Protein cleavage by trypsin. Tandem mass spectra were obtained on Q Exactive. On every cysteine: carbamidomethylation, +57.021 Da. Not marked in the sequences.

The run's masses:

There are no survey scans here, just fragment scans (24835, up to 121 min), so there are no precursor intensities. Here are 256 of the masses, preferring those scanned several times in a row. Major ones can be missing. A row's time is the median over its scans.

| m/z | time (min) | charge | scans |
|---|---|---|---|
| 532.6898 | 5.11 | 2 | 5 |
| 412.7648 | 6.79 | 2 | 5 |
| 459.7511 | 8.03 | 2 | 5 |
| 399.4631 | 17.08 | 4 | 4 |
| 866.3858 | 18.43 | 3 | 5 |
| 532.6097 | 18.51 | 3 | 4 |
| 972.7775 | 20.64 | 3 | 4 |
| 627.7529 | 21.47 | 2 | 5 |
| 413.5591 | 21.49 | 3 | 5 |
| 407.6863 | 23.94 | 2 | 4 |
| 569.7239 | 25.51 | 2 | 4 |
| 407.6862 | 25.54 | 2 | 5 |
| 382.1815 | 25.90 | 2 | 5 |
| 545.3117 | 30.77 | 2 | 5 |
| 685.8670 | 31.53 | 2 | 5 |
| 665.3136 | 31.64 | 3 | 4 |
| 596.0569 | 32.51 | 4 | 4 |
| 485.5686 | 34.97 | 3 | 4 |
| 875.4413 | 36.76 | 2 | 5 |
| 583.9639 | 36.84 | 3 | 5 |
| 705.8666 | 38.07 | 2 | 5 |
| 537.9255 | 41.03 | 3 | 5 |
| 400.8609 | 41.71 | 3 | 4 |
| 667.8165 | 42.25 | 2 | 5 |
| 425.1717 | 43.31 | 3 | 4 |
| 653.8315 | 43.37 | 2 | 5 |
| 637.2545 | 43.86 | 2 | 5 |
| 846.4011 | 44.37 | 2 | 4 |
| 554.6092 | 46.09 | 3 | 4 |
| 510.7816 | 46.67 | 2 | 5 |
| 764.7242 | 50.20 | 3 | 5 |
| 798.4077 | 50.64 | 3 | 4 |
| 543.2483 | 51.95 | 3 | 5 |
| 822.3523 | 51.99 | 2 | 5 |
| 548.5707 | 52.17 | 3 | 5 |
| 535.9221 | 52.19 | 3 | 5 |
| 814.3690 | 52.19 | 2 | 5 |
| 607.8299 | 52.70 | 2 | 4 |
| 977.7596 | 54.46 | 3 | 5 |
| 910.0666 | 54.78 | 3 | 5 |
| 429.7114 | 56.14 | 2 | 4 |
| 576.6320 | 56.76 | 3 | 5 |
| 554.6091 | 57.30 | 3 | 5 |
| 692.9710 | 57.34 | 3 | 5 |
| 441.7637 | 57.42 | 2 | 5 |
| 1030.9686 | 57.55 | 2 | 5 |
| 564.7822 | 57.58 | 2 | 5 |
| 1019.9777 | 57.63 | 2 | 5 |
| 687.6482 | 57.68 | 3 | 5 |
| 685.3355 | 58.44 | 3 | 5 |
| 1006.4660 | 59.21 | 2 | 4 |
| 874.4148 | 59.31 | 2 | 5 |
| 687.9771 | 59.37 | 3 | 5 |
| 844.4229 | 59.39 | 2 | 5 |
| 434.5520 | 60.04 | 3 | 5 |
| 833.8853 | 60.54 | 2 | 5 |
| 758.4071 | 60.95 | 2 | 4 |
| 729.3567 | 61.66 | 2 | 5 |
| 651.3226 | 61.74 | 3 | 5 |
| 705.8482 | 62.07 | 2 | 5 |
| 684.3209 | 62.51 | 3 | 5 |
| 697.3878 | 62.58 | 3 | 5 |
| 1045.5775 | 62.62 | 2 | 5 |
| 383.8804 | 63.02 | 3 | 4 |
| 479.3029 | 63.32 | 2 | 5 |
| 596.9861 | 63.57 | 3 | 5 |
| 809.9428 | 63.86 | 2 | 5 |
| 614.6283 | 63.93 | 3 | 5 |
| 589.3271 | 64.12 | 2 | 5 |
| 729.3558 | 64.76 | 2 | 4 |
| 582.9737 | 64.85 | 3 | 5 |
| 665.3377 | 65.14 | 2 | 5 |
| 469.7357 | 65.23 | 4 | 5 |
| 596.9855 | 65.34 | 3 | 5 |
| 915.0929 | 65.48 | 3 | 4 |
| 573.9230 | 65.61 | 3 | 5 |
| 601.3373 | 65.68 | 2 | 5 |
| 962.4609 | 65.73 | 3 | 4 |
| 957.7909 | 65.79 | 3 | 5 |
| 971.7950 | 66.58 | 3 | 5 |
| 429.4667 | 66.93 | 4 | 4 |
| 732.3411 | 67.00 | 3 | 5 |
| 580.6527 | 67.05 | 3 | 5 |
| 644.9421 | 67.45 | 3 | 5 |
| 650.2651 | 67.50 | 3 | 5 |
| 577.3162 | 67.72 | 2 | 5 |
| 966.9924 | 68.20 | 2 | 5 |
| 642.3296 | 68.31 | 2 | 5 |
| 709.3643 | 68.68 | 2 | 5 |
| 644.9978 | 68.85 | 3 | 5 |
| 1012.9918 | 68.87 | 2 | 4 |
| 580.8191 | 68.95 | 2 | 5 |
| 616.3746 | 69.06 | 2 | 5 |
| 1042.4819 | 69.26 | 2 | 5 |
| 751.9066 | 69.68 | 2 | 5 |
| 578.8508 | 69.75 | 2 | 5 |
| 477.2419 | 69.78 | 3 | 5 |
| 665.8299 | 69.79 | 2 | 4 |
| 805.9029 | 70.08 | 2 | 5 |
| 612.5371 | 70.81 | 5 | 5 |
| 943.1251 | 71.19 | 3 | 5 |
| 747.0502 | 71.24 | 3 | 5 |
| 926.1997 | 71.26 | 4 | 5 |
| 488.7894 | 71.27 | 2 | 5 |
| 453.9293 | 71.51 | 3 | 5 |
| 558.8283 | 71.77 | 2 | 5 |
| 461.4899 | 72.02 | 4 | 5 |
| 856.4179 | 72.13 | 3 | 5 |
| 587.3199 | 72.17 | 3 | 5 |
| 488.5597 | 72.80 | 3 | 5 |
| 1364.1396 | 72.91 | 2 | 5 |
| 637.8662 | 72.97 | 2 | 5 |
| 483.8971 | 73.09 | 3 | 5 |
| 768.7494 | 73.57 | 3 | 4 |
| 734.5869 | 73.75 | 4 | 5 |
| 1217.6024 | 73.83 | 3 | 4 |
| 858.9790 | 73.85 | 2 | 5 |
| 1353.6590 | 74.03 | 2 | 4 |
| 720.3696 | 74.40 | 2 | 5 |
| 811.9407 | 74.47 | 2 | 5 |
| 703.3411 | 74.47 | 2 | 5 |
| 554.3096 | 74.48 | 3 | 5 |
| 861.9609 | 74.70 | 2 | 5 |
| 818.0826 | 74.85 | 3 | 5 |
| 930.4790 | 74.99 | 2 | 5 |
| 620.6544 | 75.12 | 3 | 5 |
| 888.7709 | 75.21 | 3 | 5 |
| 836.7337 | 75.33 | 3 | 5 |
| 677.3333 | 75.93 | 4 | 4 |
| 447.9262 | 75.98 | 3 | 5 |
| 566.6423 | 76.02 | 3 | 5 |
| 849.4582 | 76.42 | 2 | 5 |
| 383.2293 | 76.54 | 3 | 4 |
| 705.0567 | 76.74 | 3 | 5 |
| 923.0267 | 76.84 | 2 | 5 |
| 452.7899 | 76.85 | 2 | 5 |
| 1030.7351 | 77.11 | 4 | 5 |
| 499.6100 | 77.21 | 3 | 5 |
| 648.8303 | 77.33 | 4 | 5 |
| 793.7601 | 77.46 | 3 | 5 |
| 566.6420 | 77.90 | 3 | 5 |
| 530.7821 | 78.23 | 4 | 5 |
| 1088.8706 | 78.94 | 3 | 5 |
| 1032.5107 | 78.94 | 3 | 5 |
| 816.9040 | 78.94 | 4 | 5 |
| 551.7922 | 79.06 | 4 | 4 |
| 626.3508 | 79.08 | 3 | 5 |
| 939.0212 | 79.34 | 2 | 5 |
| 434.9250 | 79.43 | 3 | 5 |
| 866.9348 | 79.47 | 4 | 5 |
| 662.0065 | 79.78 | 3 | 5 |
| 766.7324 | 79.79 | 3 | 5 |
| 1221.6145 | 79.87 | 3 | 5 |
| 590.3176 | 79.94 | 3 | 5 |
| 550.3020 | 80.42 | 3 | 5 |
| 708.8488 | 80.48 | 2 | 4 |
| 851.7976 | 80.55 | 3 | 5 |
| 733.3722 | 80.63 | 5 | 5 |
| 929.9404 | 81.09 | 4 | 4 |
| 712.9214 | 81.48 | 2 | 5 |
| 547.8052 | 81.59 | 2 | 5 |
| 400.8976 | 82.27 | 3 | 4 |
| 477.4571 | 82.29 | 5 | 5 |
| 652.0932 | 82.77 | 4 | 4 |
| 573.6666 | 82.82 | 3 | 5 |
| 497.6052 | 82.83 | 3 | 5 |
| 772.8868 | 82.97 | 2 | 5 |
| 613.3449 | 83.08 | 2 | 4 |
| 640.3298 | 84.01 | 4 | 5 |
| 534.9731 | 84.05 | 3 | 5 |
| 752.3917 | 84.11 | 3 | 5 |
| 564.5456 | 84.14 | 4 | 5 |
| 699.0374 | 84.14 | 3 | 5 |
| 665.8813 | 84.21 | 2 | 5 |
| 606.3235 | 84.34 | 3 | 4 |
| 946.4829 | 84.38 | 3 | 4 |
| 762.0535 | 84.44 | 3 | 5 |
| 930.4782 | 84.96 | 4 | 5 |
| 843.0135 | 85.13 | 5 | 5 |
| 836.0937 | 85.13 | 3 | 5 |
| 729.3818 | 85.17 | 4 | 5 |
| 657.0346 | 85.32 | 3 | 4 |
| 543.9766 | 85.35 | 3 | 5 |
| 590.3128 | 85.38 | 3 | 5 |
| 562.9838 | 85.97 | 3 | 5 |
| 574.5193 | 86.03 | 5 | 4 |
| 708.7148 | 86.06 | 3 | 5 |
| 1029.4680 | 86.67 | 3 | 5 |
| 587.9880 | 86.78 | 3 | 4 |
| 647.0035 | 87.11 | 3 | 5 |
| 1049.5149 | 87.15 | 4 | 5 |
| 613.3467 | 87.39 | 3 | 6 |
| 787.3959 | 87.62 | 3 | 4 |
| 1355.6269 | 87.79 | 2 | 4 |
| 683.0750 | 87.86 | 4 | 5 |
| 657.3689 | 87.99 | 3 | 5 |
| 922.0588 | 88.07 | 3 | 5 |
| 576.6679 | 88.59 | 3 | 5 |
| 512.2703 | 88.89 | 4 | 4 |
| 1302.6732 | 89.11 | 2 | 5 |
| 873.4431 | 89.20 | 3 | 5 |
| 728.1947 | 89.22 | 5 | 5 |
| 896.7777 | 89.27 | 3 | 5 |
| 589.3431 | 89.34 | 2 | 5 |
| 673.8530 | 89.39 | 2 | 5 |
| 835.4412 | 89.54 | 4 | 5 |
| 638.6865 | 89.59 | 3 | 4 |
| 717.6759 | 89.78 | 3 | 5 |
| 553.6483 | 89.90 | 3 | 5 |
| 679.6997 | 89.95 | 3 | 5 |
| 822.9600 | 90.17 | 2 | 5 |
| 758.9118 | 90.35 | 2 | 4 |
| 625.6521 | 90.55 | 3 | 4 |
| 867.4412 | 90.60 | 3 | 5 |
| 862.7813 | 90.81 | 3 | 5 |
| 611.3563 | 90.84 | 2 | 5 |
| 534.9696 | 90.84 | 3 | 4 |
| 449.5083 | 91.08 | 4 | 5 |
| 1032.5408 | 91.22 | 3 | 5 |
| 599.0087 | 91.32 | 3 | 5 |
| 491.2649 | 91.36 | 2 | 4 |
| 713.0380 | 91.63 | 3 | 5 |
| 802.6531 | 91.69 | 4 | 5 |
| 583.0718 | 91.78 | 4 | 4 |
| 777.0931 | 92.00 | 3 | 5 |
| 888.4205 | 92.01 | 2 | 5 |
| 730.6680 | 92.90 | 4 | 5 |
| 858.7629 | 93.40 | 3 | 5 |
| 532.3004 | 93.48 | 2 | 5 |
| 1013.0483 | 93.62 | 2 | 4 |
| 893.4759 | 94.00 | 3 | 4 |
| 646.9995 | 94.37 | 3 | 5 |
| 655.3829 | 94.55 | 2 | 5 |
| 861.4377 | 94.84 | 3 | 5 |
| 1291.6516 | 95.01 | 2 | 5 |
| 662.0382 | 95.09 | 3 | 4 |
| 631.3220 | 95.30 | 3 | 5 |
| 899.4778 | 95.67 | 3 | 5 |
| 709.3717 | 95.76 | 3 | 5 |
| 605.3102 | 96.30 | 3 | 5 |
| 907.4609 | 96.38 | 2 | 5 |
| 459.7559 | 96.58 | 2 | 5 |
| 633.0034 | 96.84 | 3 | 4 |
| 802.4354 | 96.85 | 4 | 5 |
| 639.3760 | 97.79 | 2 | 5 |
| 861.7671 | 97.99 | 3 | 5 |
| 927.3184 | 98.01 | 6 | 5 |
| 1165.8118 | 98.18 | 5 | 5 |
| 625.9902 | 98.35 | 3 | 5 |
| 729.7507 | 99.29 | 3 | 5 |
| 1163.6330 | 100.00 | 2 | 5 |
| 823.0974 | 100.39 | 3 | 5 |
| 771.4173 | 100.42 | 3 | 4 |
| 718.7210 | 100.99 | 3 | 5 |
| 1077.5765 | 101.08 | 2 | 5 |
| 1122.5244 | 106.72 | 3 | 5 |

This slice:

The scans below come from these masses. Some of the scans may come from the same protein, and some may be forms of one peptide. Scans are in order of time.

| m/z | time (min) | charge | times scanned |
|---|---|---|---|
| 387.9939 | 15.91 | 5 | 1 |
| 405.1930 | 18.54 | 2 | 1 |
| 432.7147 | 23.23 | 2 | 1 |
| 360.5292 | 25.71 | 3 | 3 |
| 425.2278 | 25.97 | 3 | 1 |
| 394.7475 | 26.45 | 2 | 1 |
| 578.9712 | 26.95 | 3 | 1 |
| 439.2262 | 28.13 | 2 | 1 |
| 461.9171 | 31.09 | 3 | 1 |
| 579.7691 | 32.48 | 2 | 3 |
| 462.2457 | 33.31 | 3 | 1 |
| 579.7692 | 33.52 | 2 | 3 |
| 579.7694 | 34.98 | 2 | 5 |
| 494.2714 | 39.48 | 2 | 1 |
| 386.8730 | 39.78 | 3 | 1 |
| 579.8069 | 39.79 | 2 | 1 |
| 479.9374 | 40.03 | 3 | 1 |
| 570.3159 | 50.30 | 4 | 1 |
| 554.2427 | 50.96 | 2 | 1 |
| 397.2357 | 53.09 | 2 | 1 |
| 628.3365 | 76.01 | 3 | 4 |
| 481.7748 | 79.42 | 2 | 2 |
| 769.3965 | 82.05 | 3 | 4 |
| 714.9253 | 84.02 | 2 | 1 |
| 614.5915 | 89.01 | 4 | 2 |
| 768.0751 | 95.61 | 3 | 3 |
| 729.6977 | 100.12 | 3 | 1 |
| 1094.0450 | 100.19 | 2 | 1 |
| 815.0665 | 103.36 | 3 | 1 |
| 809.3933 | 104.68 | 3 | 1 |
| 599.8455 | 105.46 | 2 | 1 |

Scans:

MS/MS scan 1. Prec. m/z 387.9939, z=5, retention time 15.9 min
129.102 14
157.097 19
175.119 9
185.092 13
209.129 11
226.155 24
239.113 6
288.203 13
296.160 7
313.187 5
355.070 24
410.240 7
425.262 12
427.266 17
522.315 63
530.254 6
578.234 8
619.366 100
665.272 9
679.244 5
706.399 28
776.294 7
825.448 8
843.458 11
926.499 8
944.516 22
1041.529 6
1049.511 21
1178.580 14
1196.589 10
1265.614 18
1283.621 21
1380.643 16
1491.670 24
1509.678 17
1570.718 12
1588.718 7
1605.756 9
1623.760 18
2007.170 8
Top candidate: KPSPQDSHDTHSPPHLR - near certain, 99%
Peak labels:
ion	m/z
y1+	175.119
y2+	288.203
y3+	425.262
y4+	522.315
y5+	619.366
y6+	706.399
y7+	843.458
y10+	1196.589
y11+	1283.621
y14+	1623.760
b2+	226.155
b3+	313.187
b3++	157.097
b4+	410.240
y7-H2O+	825.448
y8-H2O+	926.499
y9-H2O+	1041.529
y10-H2O+	1178.580
y11-H2O+	1265.614
y12-H2O+	1380.643
y13-NH3+	1509.678
y14-H2O+	1605.756
b2-NH3+	209.129
b3-NH3+	296.160
internal PS	185.092
internal TH	239.113

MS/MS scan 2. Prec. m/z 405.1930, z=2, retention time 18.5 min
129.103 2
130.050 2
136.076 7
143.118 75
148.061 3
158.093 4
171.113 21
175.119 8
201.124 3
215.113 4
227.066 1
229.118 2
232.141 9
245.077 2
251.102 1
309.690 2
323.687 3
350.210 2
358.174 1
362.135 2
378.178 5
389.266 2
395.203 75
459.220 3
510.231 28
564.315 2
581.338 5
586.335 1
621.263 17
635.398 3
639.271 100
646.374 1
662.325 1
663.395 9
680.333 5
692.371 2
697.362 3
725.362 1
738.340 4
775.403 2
Top candidate: AVEDYGR - near certain, 99%
Peak labels:
ion	m/z
y1+	175.119
y2+	232.141
y3+	395.203
y4+	510.231
y5+	639.271
y6+	738.340
b2+	171.113
y1-NH3+	158.093
y2-NH3+	215.113
y3-NH3+	378.178
y5-H2O+	621.263
a2+	143.118
internal VE-CO	201.124
internal ED-H2O	227.066
internal VE	229.118
internal ED	245.077
imm(Y)	136.076

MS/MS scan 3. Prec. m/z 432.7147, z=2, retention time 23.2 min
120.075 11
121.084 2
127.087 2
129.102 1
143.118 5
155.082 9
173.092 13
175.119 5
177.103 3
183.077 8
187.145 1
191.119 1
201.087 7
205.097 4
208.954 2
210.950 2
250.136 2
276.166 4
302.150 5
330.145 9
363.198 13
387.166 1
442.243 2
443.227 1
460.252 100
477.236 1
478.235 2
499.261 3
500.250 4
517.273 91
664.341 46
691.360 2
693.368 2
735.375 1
Top candidate: EAFGPSTR - near certain, 99%
Peak labels:
ion	m/z
y1+	175.119
y2+	276.166
y3+	363.198
y4+	460.252
y5+	517.273
y6+	664.341
y7+	735.375
b2+	201.087
y4-H2O+	442.243
y4-NH3+	443.227
y5-H2O+	499.261
y5-NH3+	500.250
y5-H2O++	250.136
b2-H2O+	183.077
b3-H2O+	330.145
b4-H2O+	387.166
a2+	173.092
internal GP-CO	127.087
internal GP	155.082
internal FG-CO	177.103
internal FG	205.097
internal FGP	302.150

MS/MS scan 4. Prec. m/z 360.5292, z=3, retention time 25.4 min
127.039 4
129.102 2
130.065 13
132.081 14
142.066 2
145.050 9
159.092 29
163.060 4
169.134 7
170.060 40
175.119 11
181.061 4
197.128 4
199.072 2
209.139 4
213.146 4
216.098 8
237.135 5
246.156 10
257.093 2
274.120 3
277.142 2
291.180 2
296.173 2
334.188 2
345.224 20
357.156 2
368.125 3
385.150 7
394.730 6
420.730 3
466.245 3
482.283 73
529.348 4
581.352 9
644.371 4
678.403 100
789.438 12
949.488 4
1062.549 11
Top candidate: WSQPVHVAR - near certain, 99%
Peak labels:
ion	m/z
y1+	175.119
y2+	246.156
y3+	345.224
y4+	482.283
y5+	581.352
y5++	291.180
y6+	678.403
b2+	274.120
y7-NH3+	789.438
b3-NH3+	385.150
internal PV-CO	169.134
internal PV	197.128
internal VH-CO	209.139
internal SQ	216.098
internal VH	237.135
internal PVH	334.188
imm(W)	159.092

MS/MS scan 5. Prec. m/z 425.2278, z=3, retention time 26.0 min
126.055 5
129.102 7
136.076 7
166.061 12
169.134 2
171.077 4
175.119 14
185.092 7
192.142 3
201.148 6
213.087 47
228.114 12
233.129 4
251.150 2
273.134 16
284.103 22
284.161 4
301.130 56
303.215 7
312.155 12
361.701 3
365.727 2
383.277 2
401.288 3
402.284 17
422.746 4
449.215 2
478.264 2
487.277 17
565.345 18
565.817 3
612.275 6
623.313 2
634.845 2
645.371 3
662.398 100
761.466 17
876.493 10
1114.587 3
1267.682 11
Top candidate: YHPDVPYVKR - near certain, 99%
Peak labels:
ion	m/z
y1+	175.119
y2+	303.215
y3+	402.284
y4+	565.345
y5+	662.398
y6+	761.466
y7+	876.493
y8++	487.277
b2+	301.130
b5+	612.275
y5-NH3+	645.371
a2+	273.134
internal PD-CO	185.092
internal PD	213.087
internal PDV	312.155
internal HPDV	449.215
imm(Y)	136.076

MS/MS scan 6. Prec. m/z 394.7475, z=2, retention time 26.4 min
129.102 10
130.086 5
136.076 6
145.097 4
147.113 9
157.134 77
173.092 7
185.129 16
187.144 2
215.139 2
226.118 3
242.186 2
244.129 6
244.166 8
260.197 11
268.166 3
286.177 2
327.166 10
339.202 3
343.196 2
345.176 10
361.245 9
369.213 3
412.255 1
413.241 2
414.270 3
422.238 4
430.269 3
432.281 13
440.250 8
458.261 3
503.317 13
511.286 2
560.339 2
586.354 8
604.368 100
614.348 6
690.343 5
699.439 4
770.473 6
Top candidate: AITAATLK - near certain, 99%
Peak labels:
ion	m/z
y1+	147.113
y2+	260.197
y3+	361.245
y4+	432.281
y5+	503.317
y6+	604.368
b2+	185.129
b3+	286.177
y1-H2O+	129.102
y1-NH3+	130.086
y2-H2O+	242.186
y4-H2O+	414.270
y6-H2O+	586.354
y7-H2O+	699.439
b3-H2O+	268.166
b4-H2O+	339.202
b6-H2O+	511.286
a2+	157.134
internal TA-CO	145.097
internal TA	173.092
internal IT-CO	187.144
internal IT	215.139
internal TAA-H2O	226.118
internal TAA	244.129
internal TAAT	345.176

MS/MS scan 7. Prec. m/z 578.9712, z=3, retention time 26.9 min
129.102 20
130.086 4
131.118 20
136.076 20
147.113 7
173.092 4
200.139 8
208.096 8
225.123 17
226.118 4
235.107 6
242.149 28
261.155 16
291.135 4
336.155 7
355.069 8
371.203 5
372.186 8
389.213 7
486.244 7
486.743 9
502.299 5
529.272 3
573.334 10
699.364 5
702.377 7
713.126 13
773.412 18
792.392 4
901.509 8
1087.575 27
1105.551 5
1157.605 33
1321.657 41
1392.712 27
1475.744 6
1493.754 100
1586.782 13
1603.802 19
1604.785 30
Top candidate: LQTAYAGEKAEAIQNK - near certain, 99%
Peak labels:
ion	m/z
y1+	147.113
y2+	261.155
y3+	389.213
y4+	502.299
y5+	573.334
y6+	702.377
y7+	773.412
y8+	901.509
y10+	1087.575
y13+	1392.712
y14+	1493.754
b2+	242.149
y1-H2O+	129.102
y1-NH3+	130.086
y3-H2O+	371.203
y3-NH3+	372.186
y14-H2O+	1475.744
y15-H2O+	1603.802
y15-NH3+	1604.785
b2-NH3+	225.123
internal TA	173.092
internal KA	200.139
internal AY	235.107
internal TAY	336.155
imm(Y)	136.076

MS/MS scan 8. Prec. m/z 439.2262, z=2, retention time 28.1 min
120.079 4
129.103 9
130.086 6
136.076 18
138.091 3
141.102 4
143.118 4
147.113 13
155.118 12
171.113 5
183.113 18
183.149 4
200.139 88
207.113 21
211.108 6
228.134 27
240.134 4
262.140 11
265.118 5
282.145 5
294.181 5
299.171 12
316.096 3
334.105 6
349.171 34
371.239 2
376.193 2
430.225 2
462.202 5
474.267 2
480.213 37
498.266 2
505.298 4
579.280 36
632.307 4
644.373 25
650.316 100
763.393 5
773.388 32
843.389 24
Top candidate: NLAVMSDK - near certain, 99%
Peak labels:
ion	m/z
y1+	147.113
y2+	262.140
y3+	349.171
y4+	480.213
y5+	579.280
y6+	650.316
b2+	228.134
b3+	299.171
y1-H2O+	129.103
y1-NH3+	130.086
y4-H2O+	462.202
y6-H2O+	632.307
b2-NH3+	211.108
b3-NH3+	282.145
a2+	200.139
precursor-H2O++	430.225
internal AV-CO	143.118
internal AV	171.113
internal MSD-H2O	316.096
internal MSD	334.105

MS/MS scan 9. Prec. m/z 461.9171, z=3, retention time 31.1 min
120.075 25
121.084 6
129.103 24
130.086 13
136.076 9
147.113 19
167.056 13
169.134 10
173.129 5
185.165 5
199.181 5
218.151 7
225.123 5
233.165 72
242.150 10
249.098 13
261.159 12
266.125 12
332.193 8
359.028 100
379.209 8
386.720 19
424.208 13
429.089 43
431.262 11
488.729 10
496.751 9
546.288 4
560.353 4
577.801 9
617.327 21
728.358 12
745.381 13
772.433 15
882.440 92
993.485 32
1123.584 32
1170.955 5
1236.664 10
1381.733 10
Top candidate: FLLQHQADVNAK - near certain, 99%
Peak labels:
ion	m/z
y1+	147.113
y2+	218.151
y3+	332.193
y4+	431.262
y5+	546.288
y6+	617.327
y7+	745.381
y8+	882.440
y10+	1123.584
y11+	1236.664
b2+	261.159
y1-H2O+	129.103
y1-NH3+	130.086
y7-NH3+	728.358
y9-NH3+	993.485
y9-H2O++	496.751
a2+	233.165
internal LQ	242.150
internal QH	266.125
internal LQH	379.209

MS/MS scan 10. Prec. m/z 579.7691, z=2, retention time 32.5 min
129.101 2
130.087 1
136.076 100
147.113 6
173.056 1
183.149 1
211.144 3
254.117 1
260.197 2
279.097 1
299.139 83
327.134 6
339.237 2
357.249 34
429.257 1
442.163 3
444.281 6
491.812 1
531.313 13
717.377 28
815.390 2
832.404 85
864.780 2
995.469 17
Top candidate: YYKESEDPK - toss-up, 40%; else something unlisted - toss-up, 60%
Peak labels:
ion	m/z
y1+	147.113
y7+	832.404
y8+	995.469
b2+	327.134
y1-H2O+	129.101
y1-NH3+	130.087
y7-NH3+	815.390
a2+	299.139
imm(Y)	136.076

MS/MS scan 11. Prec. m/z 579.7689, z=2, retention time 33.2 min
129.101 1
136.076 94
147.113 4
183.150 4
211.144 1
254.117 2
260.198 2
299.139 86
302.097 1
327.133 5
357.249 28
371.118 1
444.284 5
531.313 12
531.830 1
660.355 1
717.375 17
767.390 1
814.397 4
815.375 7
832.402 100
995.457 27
Top candidate: YYKESEDPK - long shot, 35%; else something unlisted - likely, 65%
Peak labels:
ion	m/z
y1+	147.113
y7+	832.402
y8+	995.457
b2+	327.133
y1-H2O+	129.101
y7-H2O+	814.397
y7-NH3+	815.375
a2+	299.139
imm(Y)	136.076

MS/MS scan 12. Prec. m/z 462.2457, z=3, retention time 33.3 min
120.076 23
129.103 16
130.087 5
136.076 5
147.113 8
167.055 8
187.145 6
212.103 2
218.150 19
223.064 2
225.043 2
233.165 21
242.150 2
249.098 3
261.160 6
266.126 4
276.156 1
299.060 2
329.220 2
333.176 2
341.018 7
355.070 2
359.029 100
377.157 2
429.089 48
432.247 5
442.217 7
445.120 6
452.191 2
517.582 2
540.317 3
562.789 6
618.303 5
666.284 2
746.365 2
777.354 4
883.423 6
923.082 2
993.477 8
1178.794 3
Against scan 9, this peptide measures about 0.99 Da heavier. Shared peaks include scan 9's b2+, y1+ and y2+. Shifted by that mass: that scan's y3+ to 333.176, y4+ to 432.247, y6+ to 618.303, y7+ to 746.365, y8+ to 883.423.
Top candidate: FLLQHQADVN(deam)AK - near certain, 99%
Peak labels:
ion	m/z
y1+	147.113
y2+	218.150
y3+	333.176
y4+	432.247
y6+	618.303
y7+	746.365
y8+	883.423
y8++	442.217
y10++	562.789
b2+	261.160
y1-H2O+	129.103
y1-NH3+	130.087
y9-H2O+	993.477
a2+	233.165
internal HQAD	452.191

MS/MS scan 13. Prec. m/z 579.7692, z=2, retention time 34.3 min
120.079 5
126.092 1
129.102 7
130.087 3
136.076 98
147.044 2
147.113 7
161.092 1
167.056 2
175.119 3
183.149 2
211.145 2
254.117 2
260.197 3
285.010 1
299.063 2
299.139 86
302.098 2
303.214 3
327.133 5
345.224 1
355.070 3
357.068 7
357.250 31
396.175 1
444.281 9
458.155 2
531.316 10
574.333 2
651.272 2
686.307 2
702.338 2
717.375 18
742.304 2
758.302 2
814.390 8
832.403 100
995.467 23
Top candidate: YYKESEDPK - long shot, 35%; else something unlisted - likely, 65%
Peak labels:
ion	m/z
y1+	147.113
y7+	832.403
y8+	995.467
b2+	327.133
y1-H2O+	129.102
y1-NH3+	130.087
y6-H2O+	686.307
y7-H2O+	814.390
a2+	299.139
imm(Y)	136.076

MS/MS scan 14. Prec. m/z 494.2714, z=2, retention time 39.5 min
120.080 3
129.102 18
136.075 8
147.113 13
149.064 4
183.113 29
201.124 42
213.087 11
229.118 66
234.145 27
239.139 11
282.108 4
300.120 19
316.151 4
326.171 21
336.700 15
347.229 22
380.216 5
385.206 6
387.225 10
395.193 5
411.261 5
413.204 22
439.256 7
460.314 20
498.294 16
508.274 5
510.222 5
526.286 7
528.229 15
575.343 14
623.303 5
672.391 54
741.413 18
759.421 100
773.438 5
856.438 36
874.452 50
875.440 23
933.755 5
Top candidate: IDSPDLISK - near certain, 99%
Peak labels:
ion	m/z
y1+	147.113
y2+	234.145
y3+	347.229
y4+	460.314
y5+	575.343
y6+	672.391
y6++	336.700
y7+	759.421
y7++	380.216
y8+	874.452
b2+	229.118
b3+	316.151
b4+	413.204
b5+	528.229
y1-H2O+	129.102
y7-H2O+	741.413
y8-H2O+	856.438
b4-H2O+	395.193
b5-H2O+	510.222
b6-H2O+	623.303
a2+	201.124
a4+	385.206
internal PD	213.087
internal DSP-H2O	282.108
internal DSP	300.120
internal PDL	326.171
internal PDLI	439.256
internal PDLIS	526.286

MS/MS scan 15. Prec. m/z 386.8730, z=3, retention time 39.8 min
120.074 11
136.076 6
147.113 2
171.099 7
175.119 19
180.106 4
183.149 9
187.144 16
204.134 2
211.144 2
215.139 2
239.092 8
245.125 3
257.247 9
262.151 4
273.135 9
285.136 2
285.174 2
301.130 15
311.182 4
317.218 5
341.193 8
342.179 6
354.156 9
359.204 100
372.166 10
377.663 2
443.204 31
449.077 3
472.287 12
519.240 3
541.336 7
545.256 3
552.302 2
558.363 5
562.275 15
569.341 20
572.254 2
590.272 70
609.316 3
Top candidate: HYAAFPLPSR - near certain, 99%
Peak labels:
ion	m/z
y1+	175.119
y2+	262.151
y3+	359.204
y3++	180.106
y4+	472.287
y5+	569.341
y5++	285.174
b2+	301.130
b3+	372.166
b4+	443.204
b5+	590.272
y2-NH3+	245.125
y3-H2O+	341.193
y3-NH3+	342.179
y3-H2O++	171.099
b3-H2O+	354.156
a2+	273.135
a5+	562.275
internal PL-CO	183.149
internal PL	211.144
imm(Y)	136.076

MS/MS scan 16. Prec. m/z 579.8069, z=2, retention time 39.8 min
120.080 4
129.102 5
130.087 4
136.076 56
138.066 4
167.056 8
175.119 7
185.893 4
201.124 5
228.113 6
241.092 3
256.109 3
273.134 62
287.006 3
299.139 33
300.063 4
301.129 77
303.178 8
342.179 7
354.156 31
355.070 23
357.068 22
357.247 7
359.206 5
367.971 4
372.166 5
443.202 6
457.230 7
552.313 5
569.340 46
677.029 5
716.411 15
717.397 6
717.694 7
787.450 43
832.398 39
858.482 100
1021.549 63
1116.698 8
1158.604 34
Same neutral mass as scan 15, in a different charge state and at about the same time. Recurring here: scan 15's b2+, b3+, b4+, y1+, y3+ and y5+.
Top candidate: HYAAFPLPSR - near certain, 99%
Peak labels:
ion	m/z
y1+	175.119
y3+	359.206
y5+	569.340
y6+	716.411
y7+	787.450
y8+	858.482
y9+	1021.549
b2+	301.129
b3+	372.166
b4+	443.202
y3-NH3+	342.179
y5-NH3+	552.313
b3-H2O+	354.156
a2+	273.134
precursor+	1158.604
imm(F)	120.080
imm(Y)	136.076

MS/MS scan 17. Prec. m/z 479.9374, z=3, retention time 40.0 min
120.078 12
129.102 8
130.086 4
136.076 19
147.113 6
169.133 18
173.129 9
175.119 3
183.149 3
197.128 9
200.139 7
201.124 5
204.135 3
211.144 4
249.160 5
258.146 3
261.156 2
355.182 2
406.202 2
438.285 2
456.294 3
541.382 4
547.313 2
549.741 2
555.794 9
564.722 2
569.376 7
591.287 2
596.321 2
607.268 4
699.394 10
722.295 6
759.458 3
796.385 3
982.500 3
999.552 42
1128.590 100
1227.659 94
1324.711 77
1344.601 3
Top candidate: LPVEGSRPWAVAR - near certain, 98%
Peak labels:
ion	m/z
y1+	175.119
y6+	699.394
y9+	999.552
y10+	1128.590
y11+	1227.659
y12+	1324.711
b2+	211.144
y10-H2O++	555.794
a2+	183.149
internal PV-CO	169.133
internal PV	197.128

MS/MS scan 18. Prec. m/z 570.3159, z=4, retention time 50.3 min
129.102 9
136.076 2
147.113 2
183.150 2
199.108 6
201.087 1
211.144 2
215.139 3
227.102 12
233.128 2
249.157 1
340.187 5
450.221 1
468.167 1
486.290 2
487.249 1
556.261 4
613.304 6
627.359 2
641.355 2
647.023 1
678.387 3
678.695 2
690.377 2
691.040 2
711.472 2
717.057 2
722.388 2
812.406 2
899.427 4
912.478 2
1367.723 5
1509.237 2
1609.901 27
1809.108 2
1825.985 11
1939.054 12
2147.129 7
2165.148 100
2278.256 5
Top candidate: LPEITDLKDKLISAQHNQSK - near certain, 99%
Peak labels:
ion	m/z
y1+	147.113
y5+	613.304
y7+	812.406
y8+	899.427
y8++	450.221
y11++	627.359
y14+	1609.901
y16+	1825.985
y17+	1939.054
y17+++	647.023
y19+	2165.148
y19+++	722.388
b2+	211.144
b3+	340.187
y1-H2O+	129.102
y19-H2O+	2147.129
a2+	183.150
internal PE-CO	199.108
internal IT	215.139
internal PE	227.102
internal PEITD	556.261

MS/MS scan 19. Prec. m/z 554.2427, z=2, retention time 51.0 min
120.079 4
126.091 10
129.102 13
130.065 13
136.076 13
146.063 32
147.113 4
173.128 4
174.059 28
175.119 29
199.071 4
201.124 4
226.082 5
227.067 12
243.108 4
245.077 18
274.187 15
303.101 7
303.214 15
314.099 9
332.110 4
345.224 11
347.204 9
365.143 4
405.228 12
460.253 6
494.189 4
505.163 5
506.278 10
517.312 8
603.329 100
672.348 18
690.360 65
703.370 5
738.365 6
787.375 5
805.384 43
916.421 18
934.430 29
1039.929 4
Top candidate: (ac)-MEDSPTMVR - near certain, 99%
Peak labels:
ion	m/z
y1+	175.119
y2+	274.187
y3+	405.228
y4+	506.278
y5+	603.329
y6+	690.360
y7+	805.384
y8+	934.430
b1+	174.059
b2+	303.101
b4+	505.163
y6-H2O+	672.348
y7-H2O+	787.375
y8-H2O+	916.421
a1+	146.063
internal ED-H2O	227.067
internal ED	245.077
internal EDS-H2O	314.099
internal EDS	332.110

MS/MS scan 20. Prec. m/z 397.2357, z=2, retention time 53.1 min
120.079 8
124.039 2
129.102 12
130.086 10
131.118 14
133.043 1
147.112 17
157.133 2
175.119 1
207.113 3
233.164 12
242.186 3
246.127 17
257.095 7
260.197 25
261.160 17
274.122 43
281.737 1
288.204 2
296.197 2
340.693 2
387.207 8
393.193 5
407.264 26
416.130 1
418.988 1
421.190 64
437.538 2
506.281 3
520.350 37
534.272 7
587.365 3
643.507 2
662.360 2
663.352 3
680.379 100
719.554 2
Top candidate: MAALFLK - near certain, 99%
Peak labels:
ion	m/z
y1+	147.112
y2+	260.197
y3+	407.264
y4+	520.350
y5++	296.197
b3+	274.122
b4+	387.207
b5+	534.272
y1-H2O+	129.102
y1-NH3+	130.086
y2-H2O+	242.186
a3+	246.127
a5+	506.281
internal LF-CO	233.164
internal LF	261.160
imm(F)	120.079

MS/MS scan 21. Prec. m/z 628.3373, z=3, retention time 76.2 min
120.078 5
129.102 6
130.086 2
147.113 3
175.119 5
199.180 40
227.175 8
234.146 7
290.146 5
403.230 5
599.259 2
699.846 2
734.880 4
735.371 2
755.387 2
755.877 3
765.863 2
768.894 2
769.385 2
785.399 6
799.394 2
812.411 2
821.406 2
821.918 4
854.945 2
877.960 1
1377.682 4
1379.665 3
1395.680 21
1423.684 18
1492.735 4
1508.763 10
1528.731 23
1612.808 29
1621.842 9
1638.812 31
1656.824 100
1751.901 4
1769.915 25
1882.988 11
Top candidate: unknown

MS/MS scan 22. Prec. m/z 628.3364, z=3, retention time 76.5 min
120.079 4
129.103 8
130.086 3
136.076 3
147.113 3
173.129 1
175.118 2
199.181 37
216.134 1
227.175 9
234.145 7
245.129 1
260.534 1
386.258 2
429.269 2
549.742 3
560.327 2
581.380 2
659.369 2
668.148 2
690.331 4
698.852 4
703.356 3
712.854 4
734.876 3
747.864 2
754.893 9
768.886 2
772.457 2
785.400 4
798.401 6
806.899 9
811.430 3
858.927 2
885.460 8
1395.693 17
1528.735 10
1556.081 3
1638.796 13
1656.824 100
Top candidate: no peptide assigned

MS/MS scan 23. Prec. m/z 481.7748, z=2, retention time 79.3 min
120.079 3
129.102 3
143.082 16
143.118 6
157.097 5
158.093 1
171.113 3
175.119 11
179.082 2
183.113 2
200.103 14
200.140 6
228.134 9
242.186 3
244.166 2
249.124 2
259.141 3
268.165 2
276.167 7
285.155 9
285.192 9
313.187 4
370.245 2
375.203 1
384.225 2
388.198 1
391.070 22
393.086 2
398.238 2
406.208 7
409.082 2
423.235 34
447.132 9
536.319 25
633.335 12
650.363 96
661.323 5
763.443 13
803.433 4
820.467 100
Top candidate: AAGLFGLSAR - likely, 80%; else something unlisted - long shot, 20%
Peak labels:
ion	m/z
y1+	175.119
y6+	650.363
y7+	763.443
y8+	820.467
b2+	143.082
b3+	200.103
b4+	313.187
y1-NH3+	158.093
y6-NH3+	633.335
a4+	285.192
internal GL-CO	143.118
internal GL	171.113
internal GLFG	375.203
imm(F)	120.079

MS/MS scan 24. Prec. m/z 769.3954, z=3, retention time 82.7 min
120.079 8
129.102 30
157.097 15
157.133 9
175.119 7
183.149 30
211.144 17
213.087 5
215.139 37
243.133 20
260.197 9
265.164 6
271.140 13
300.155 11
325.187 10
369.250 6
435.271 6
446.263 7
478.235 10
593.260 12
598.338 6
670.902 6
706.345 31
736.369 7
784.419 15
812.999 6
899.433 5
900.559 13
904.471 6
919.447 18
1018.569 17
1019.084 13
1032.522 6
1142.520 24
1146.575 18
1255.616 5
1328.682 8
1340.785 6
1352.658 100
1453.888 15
Top candidate: LEGELVAHEPAIQNVLDMAEK - very likely, 90%
Peak labels:
ion	m/z
y4+	478.235
y5+	593.260
y6+	706.345
y8+	919.447
y12+	1328.682
y19++	1032.522
b2+	243.133
b3+	300.155
b11+	1146.575
y1-H2O+	129.102
a2+	215.139

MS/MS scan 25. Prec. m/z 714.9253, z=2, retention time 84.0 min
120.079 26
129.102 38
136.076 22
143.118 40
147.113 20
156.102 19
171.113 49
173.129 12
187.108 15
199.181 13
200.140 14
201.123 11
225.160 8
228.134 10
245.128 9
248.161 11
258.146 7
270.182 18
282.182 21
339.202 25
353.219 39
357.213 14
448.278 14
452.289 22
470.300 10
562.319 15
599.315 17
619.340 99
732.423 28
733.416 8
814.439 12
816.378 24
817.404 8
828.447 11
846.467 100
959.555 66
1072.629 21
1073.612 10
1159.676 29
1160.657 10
Top candidate: LIDKINLPDFLK - very likely, 90%
Peak labels:
ion	m/z
y1+	147.113
y5+	619.340
y6+	732.423
y7+	846.467
y8+	959.555
b4+	470.300
y1-H2O+	129.102
y7-H2O+	828.447
b4-H2O+	452.289
a2+	199.181
internal IN-CO	200.140
internal IN	228.134
internal IDK	357.213
imm(F)	120.079

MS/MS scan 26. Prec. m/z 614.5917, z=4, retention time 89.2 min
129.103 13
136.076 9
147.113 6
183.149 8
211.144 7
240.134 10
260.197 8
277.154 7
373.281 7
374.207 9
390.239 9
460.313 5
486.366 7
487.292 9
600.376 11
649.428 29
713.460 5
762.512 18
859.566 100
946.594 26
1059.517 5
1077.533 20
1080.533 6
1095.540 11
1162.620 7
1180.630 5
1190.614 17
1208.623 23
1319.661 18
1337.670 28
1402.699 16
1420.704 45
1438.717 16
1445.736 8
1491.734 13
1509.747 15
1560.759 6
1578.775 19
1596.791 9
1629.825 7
Top candidate: EKDN(deam)GIRPPSLETASPLYLLLK - very likely, 85%; else something unlisted - long shot, 15%
Peak labels:
ion	m/z
y1+	147.113
y2+	260.197
y3+	373.281
y4+	486.366
y5+	649.428
y6+	762.512
y7+	859.566
y8+	946.594
b10+	1095.540
b11+	1208.623
b12+	1337.670
b13+	1438.717
b14+	1509.747
b15+	1596.791
y1-H2O+	129.103
b2-H2O+	240.134
b10-H2O+	1077.533
b11-H2O+	1190.614
b12-H2O+	1319.661
b13-H2O+	1420.704
b14-H2O+	1491.734
b15-H2O+	1578.775
a11+	1180.630
internal PL-CO	183.149
internal PL	211.144
internal LY	277.154
internal PLY	374.207
internal LYL	390.239
internal PLYL	487.292
internal PLYLL	600.376
internal PLYLLL	713.460
imm(Y)	136.076

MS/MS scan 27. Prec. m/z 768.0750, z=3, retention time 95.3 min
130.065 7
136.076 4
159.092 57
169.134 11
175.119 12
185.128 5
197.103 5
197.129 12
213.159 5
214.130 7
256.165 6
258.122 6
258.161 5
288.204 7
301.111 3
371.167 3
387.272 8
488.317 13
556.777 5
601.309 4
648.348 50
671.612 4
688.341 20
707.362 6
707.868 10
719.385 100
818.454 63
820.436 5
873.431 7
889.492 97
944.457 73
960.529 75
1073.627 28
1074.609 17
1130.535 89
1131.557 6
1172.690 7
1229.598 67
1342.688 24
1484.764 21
Top candidate: GRPVYDGQAWVLAAVACTVLR - near certain, 99%
Peak labels:
ion	m/z
y1+	175.119
y2+	288.204
y3+	387.272
y4+	488.317
y5+	648.348
y6+	719.385
y7+	818.454
y8+	889.492
y9+	960.529
y10+	1073.627
y11+	1172.690
b2+	214.130
b6+	688.341
b8+	873.431
b9+	944.457
b10+	1130.535
b11+	1229.598
b12+	1342.688
b13++	707.362
b14+	1484.764
b2-NH3+	197.103
internal PV-CO	169.134
internal LA	185.128
internal PV	197.129
internal VL	213.159
internal LAA	256.165
internal AW	258.122
internal DGQ	301.111
imm(Y)	136.076
imm(W)	159.092

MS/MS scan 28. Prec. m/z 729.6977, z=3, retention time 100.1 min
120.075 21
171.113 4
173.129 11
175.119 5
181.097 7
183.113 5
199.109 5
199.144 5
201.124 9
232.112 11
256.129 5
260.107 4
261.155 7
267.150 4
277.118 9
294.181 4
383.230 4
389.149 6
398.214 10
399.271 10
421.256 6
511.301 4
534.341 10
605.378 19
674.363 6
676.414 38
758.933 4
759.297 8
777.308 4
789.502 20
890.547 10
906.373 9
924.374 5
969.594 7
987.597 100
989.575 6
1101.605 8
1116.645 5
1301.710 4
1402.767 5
Top candidate: CVEETGTFFEPTLAALFVR - near certain, 99%
Peak labels:
ion	m/z
y1+	175.119
y3+	421.256
y4+	534.341
y5+	605.378
y6+	676.414
y7+	789.502
y8+	890.547
y9+	987.597
y10+	1116.645
b2+	260.107
b3+	389.149
b7+	777.308
b8+	924.374
y9-H2O+	969.594
b7-H2O+	759.297
b8-H2O+	906.373
a2+	232.112
internal PT-CO	171.113
internal PT-H2O	181.097
internal PT	199.109
internal FE	277.118
internal PTLA	383.230
Further peaks fit a co-eluting peptide: LSSSVVVITSLLNSLYLHNK, 3+, precursor 729.75. Ions: b2+ 201.124, y2+ 261.155, y3+ 398.214, y4+ 511.301, y5+ 674.363, y9+ 1101.605, y12+ 1402.767

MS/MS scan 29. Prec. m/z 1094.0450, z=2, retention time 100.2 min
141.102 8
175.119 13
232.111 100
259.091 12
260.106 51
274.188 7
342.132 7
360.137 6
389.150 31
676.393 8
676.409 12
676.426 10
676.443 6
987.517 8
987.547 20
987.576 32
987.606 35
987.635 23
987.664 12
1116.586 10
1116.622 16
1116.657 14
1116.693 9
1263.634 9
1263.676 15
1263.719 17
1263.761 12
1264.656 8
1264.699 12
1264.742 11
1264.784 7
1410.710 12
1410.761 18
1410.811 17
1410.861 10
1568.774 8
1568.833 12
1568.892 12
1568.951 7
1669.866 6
The same neutral mass as scan 28, at another charge and at about the same time. Shared peaks include scan 28's b2+, b3+, y1+, y6+, y9+ and y10+.
Top candidate: CVEETGTFFEPTLAALFVR - near certain, 99%
Peak labels:
ion	m/z
y1+	175.119
y2+	274.188
y6+	676.409
y9+	987.606
y10+	1116.657
y11+	1263.719
y12+	1410.761
y14+	1568.833
y15+	1669.866
b2+	260.106
b3+	389.150
a2+	232.111
internal EE	259.091

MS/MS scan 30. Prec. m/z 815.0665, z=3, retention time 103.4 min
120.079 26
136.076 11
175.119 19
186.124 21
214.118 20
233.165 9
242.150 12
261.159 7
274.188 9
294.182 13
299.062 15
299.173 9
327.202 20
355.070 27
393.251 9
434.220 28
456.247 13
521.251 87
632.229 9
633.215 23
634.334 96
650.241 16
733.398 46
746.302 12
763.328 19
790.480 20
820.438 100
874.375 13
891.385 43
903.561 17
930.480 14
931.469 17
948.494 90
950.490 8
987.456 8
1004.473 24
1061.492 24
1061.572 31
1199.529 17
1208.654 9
Top candidate: QEYNDIQLGSSFLQSVLSCVR - near certain, 99%
Peak labels:
ion	m/z
y1+	175.119
y2+	274.188
y3+	434.220
y4+	521.251
y5+	634.334
y6+	733.398
y7+	820.438
y8+	948.494
y9+	1061.572
y10+	1208.654
b5+	650.241
b6+	763.328
b7+	891.385
b8+	1004.473
b9+	1061.492
y8-H2O+	930.480
y8-NH3+	931.469
b5-H2O+	632.229
b5-NH3+	633.215
b6-NH3+	746.302
internal FL-CO	233.165
internal IQ	242.150
internal FL	261.159
internal QLG	299.173
imm(F)	120.079
imm(Y)	136.076

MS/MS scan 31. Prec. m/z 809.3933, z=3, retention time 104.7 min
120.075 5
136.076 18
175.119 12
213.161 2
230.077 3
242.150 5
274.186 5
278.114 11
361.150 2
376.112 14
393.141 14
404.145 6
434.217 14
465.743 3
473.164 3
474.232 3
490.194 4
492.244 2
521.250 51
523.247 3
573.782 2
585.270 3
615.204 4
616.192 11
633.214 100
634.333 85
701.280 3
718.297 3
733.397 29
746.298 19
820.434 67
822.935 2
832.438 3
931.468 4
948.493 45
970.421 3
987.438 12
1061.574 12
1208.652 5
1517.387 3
Compared with scan 30, the neutral mass is about 17.02 Da lighter. The peaks in common include that scan's y3+, y4+, y5+, y6+, y7+, y8+, y9+ and y10+. Shifted by that mass: that scan's b5+ to 633.214, b6+ to 746.298, b8+ to 987.438.
Top candidate: (pyro)-QEYNDIQLGSSFLQSVLSCVR - near certain, 99%
Peak labels:
ion	m/z
y1+	175.119
y2+	274.186
y3+	434.217
y4+	521.250
y5+	634.333
y6+	733.397
y7+	820.434
y8+	948.493
y9+	1061.574
y10+	1208.652
b3+	404.145
b5+	633.214
b6+	746.298
b8+	987.438
y8-NH3+	931.468
y8-H2O++	465.743
b5-H2O+	615.204
b5-NH3+	616.192
b8-NH3+	970.421
internal VL	213.161
internal ND	230.077
internal IQ	242.150
internal YN	278.114
internal YND	393.141
imm(Y)	136.076

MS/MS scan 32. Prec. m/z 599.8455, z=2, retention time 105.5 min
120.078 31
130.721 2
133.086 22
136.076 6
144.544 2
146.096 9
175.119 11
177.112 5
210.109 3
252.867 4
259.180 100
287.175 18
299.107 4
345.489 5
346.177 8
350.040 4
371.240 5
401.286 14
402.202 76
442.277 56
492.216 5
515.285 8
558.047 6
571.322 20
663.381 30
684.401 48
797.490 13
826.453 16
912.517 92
Top candidate: (+26)-FLDLLEPLGR - very likely, 85%; else something unlisted - long shot, 15%
Peak labels:
ion	m/z
y1+	175.119
y4+	442.277
y5+	571.322
y6+	684.401
y7+	797.490
y8+	912.517
b2+	287.175
b3+	402.202
b4+	515.285
a1+	146.096
a2+	259.180
imm(F)	120.078

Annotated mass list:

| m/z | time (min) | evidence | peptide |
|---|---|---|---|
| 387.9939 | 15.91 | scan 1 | KPSPQDSHDTHSPPHLR |
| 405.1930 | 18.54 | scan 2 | AVEDYGR |
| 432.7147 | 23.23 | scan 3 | EAFGPSTR |
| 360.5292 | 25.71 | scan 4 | WSQPVHVAR |
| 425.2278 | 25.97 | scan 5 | YHPDVPYVKR |
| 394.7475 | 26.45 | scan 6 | AITAATLK |
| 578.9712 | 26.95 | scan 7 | LQTAYAGEKAEAIQNK |
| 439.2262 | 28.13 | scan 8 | NLAVMSDK |
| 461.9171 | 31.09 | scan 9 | FLLQHQADVNAK |
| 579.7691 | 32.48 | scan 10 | YYKESEDPK (only a guess) |
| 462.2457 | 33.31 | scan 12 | FLLQHQADVN(deam)AK |
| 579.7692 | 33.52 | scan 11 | YYKESEDPK (only a guess) |
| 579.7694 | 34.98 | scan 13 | YYKESEDPK (only a guess) |
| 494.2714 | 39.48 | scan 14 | IDSPDLISK |
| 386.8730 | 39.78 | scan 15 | HYAAFPLPSR |
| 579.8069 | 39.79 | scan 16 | HYAAFPLPSR |
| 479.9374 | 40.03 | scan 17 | LPVEGSRPWAVAR |
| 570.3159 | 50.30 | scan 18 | LPEITDLKDKLISAQHNQSK |
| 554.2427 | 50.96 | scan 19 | (ac)-MEDSPTMVR |
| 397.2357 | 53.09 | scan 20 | MAALFLK |
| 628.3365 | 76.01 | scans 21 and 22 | unknown |
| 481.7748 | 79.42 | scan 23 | AAGLFGLSAR (uncertain) |
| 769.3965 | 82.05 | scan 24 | LEGELVAHEPAIQNVLDMAEK |
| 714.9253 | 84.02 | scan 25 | LIDKINLPDFLK |
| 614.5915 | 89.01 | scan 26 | EKDN(deam)GIRPPSLETASPLYLLLK |
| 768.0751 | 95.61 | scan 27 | GRPVYDGQAWVLAAVACTVLR |
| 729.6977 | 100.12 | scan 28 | CVEETGTFFEPTLAALFVR |
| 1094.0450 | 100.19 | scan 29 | CVEETGTFFEPTLAALFVR |
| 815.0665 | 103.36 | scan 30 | QEYNDIQLGSSFLQSVLSCVR |
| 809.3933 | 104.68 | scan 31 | (pyro)-QEYNDIQLGSSFLQSVLSCVR |
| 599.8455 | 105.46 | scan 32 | (+26)-FLDLLEPLGR |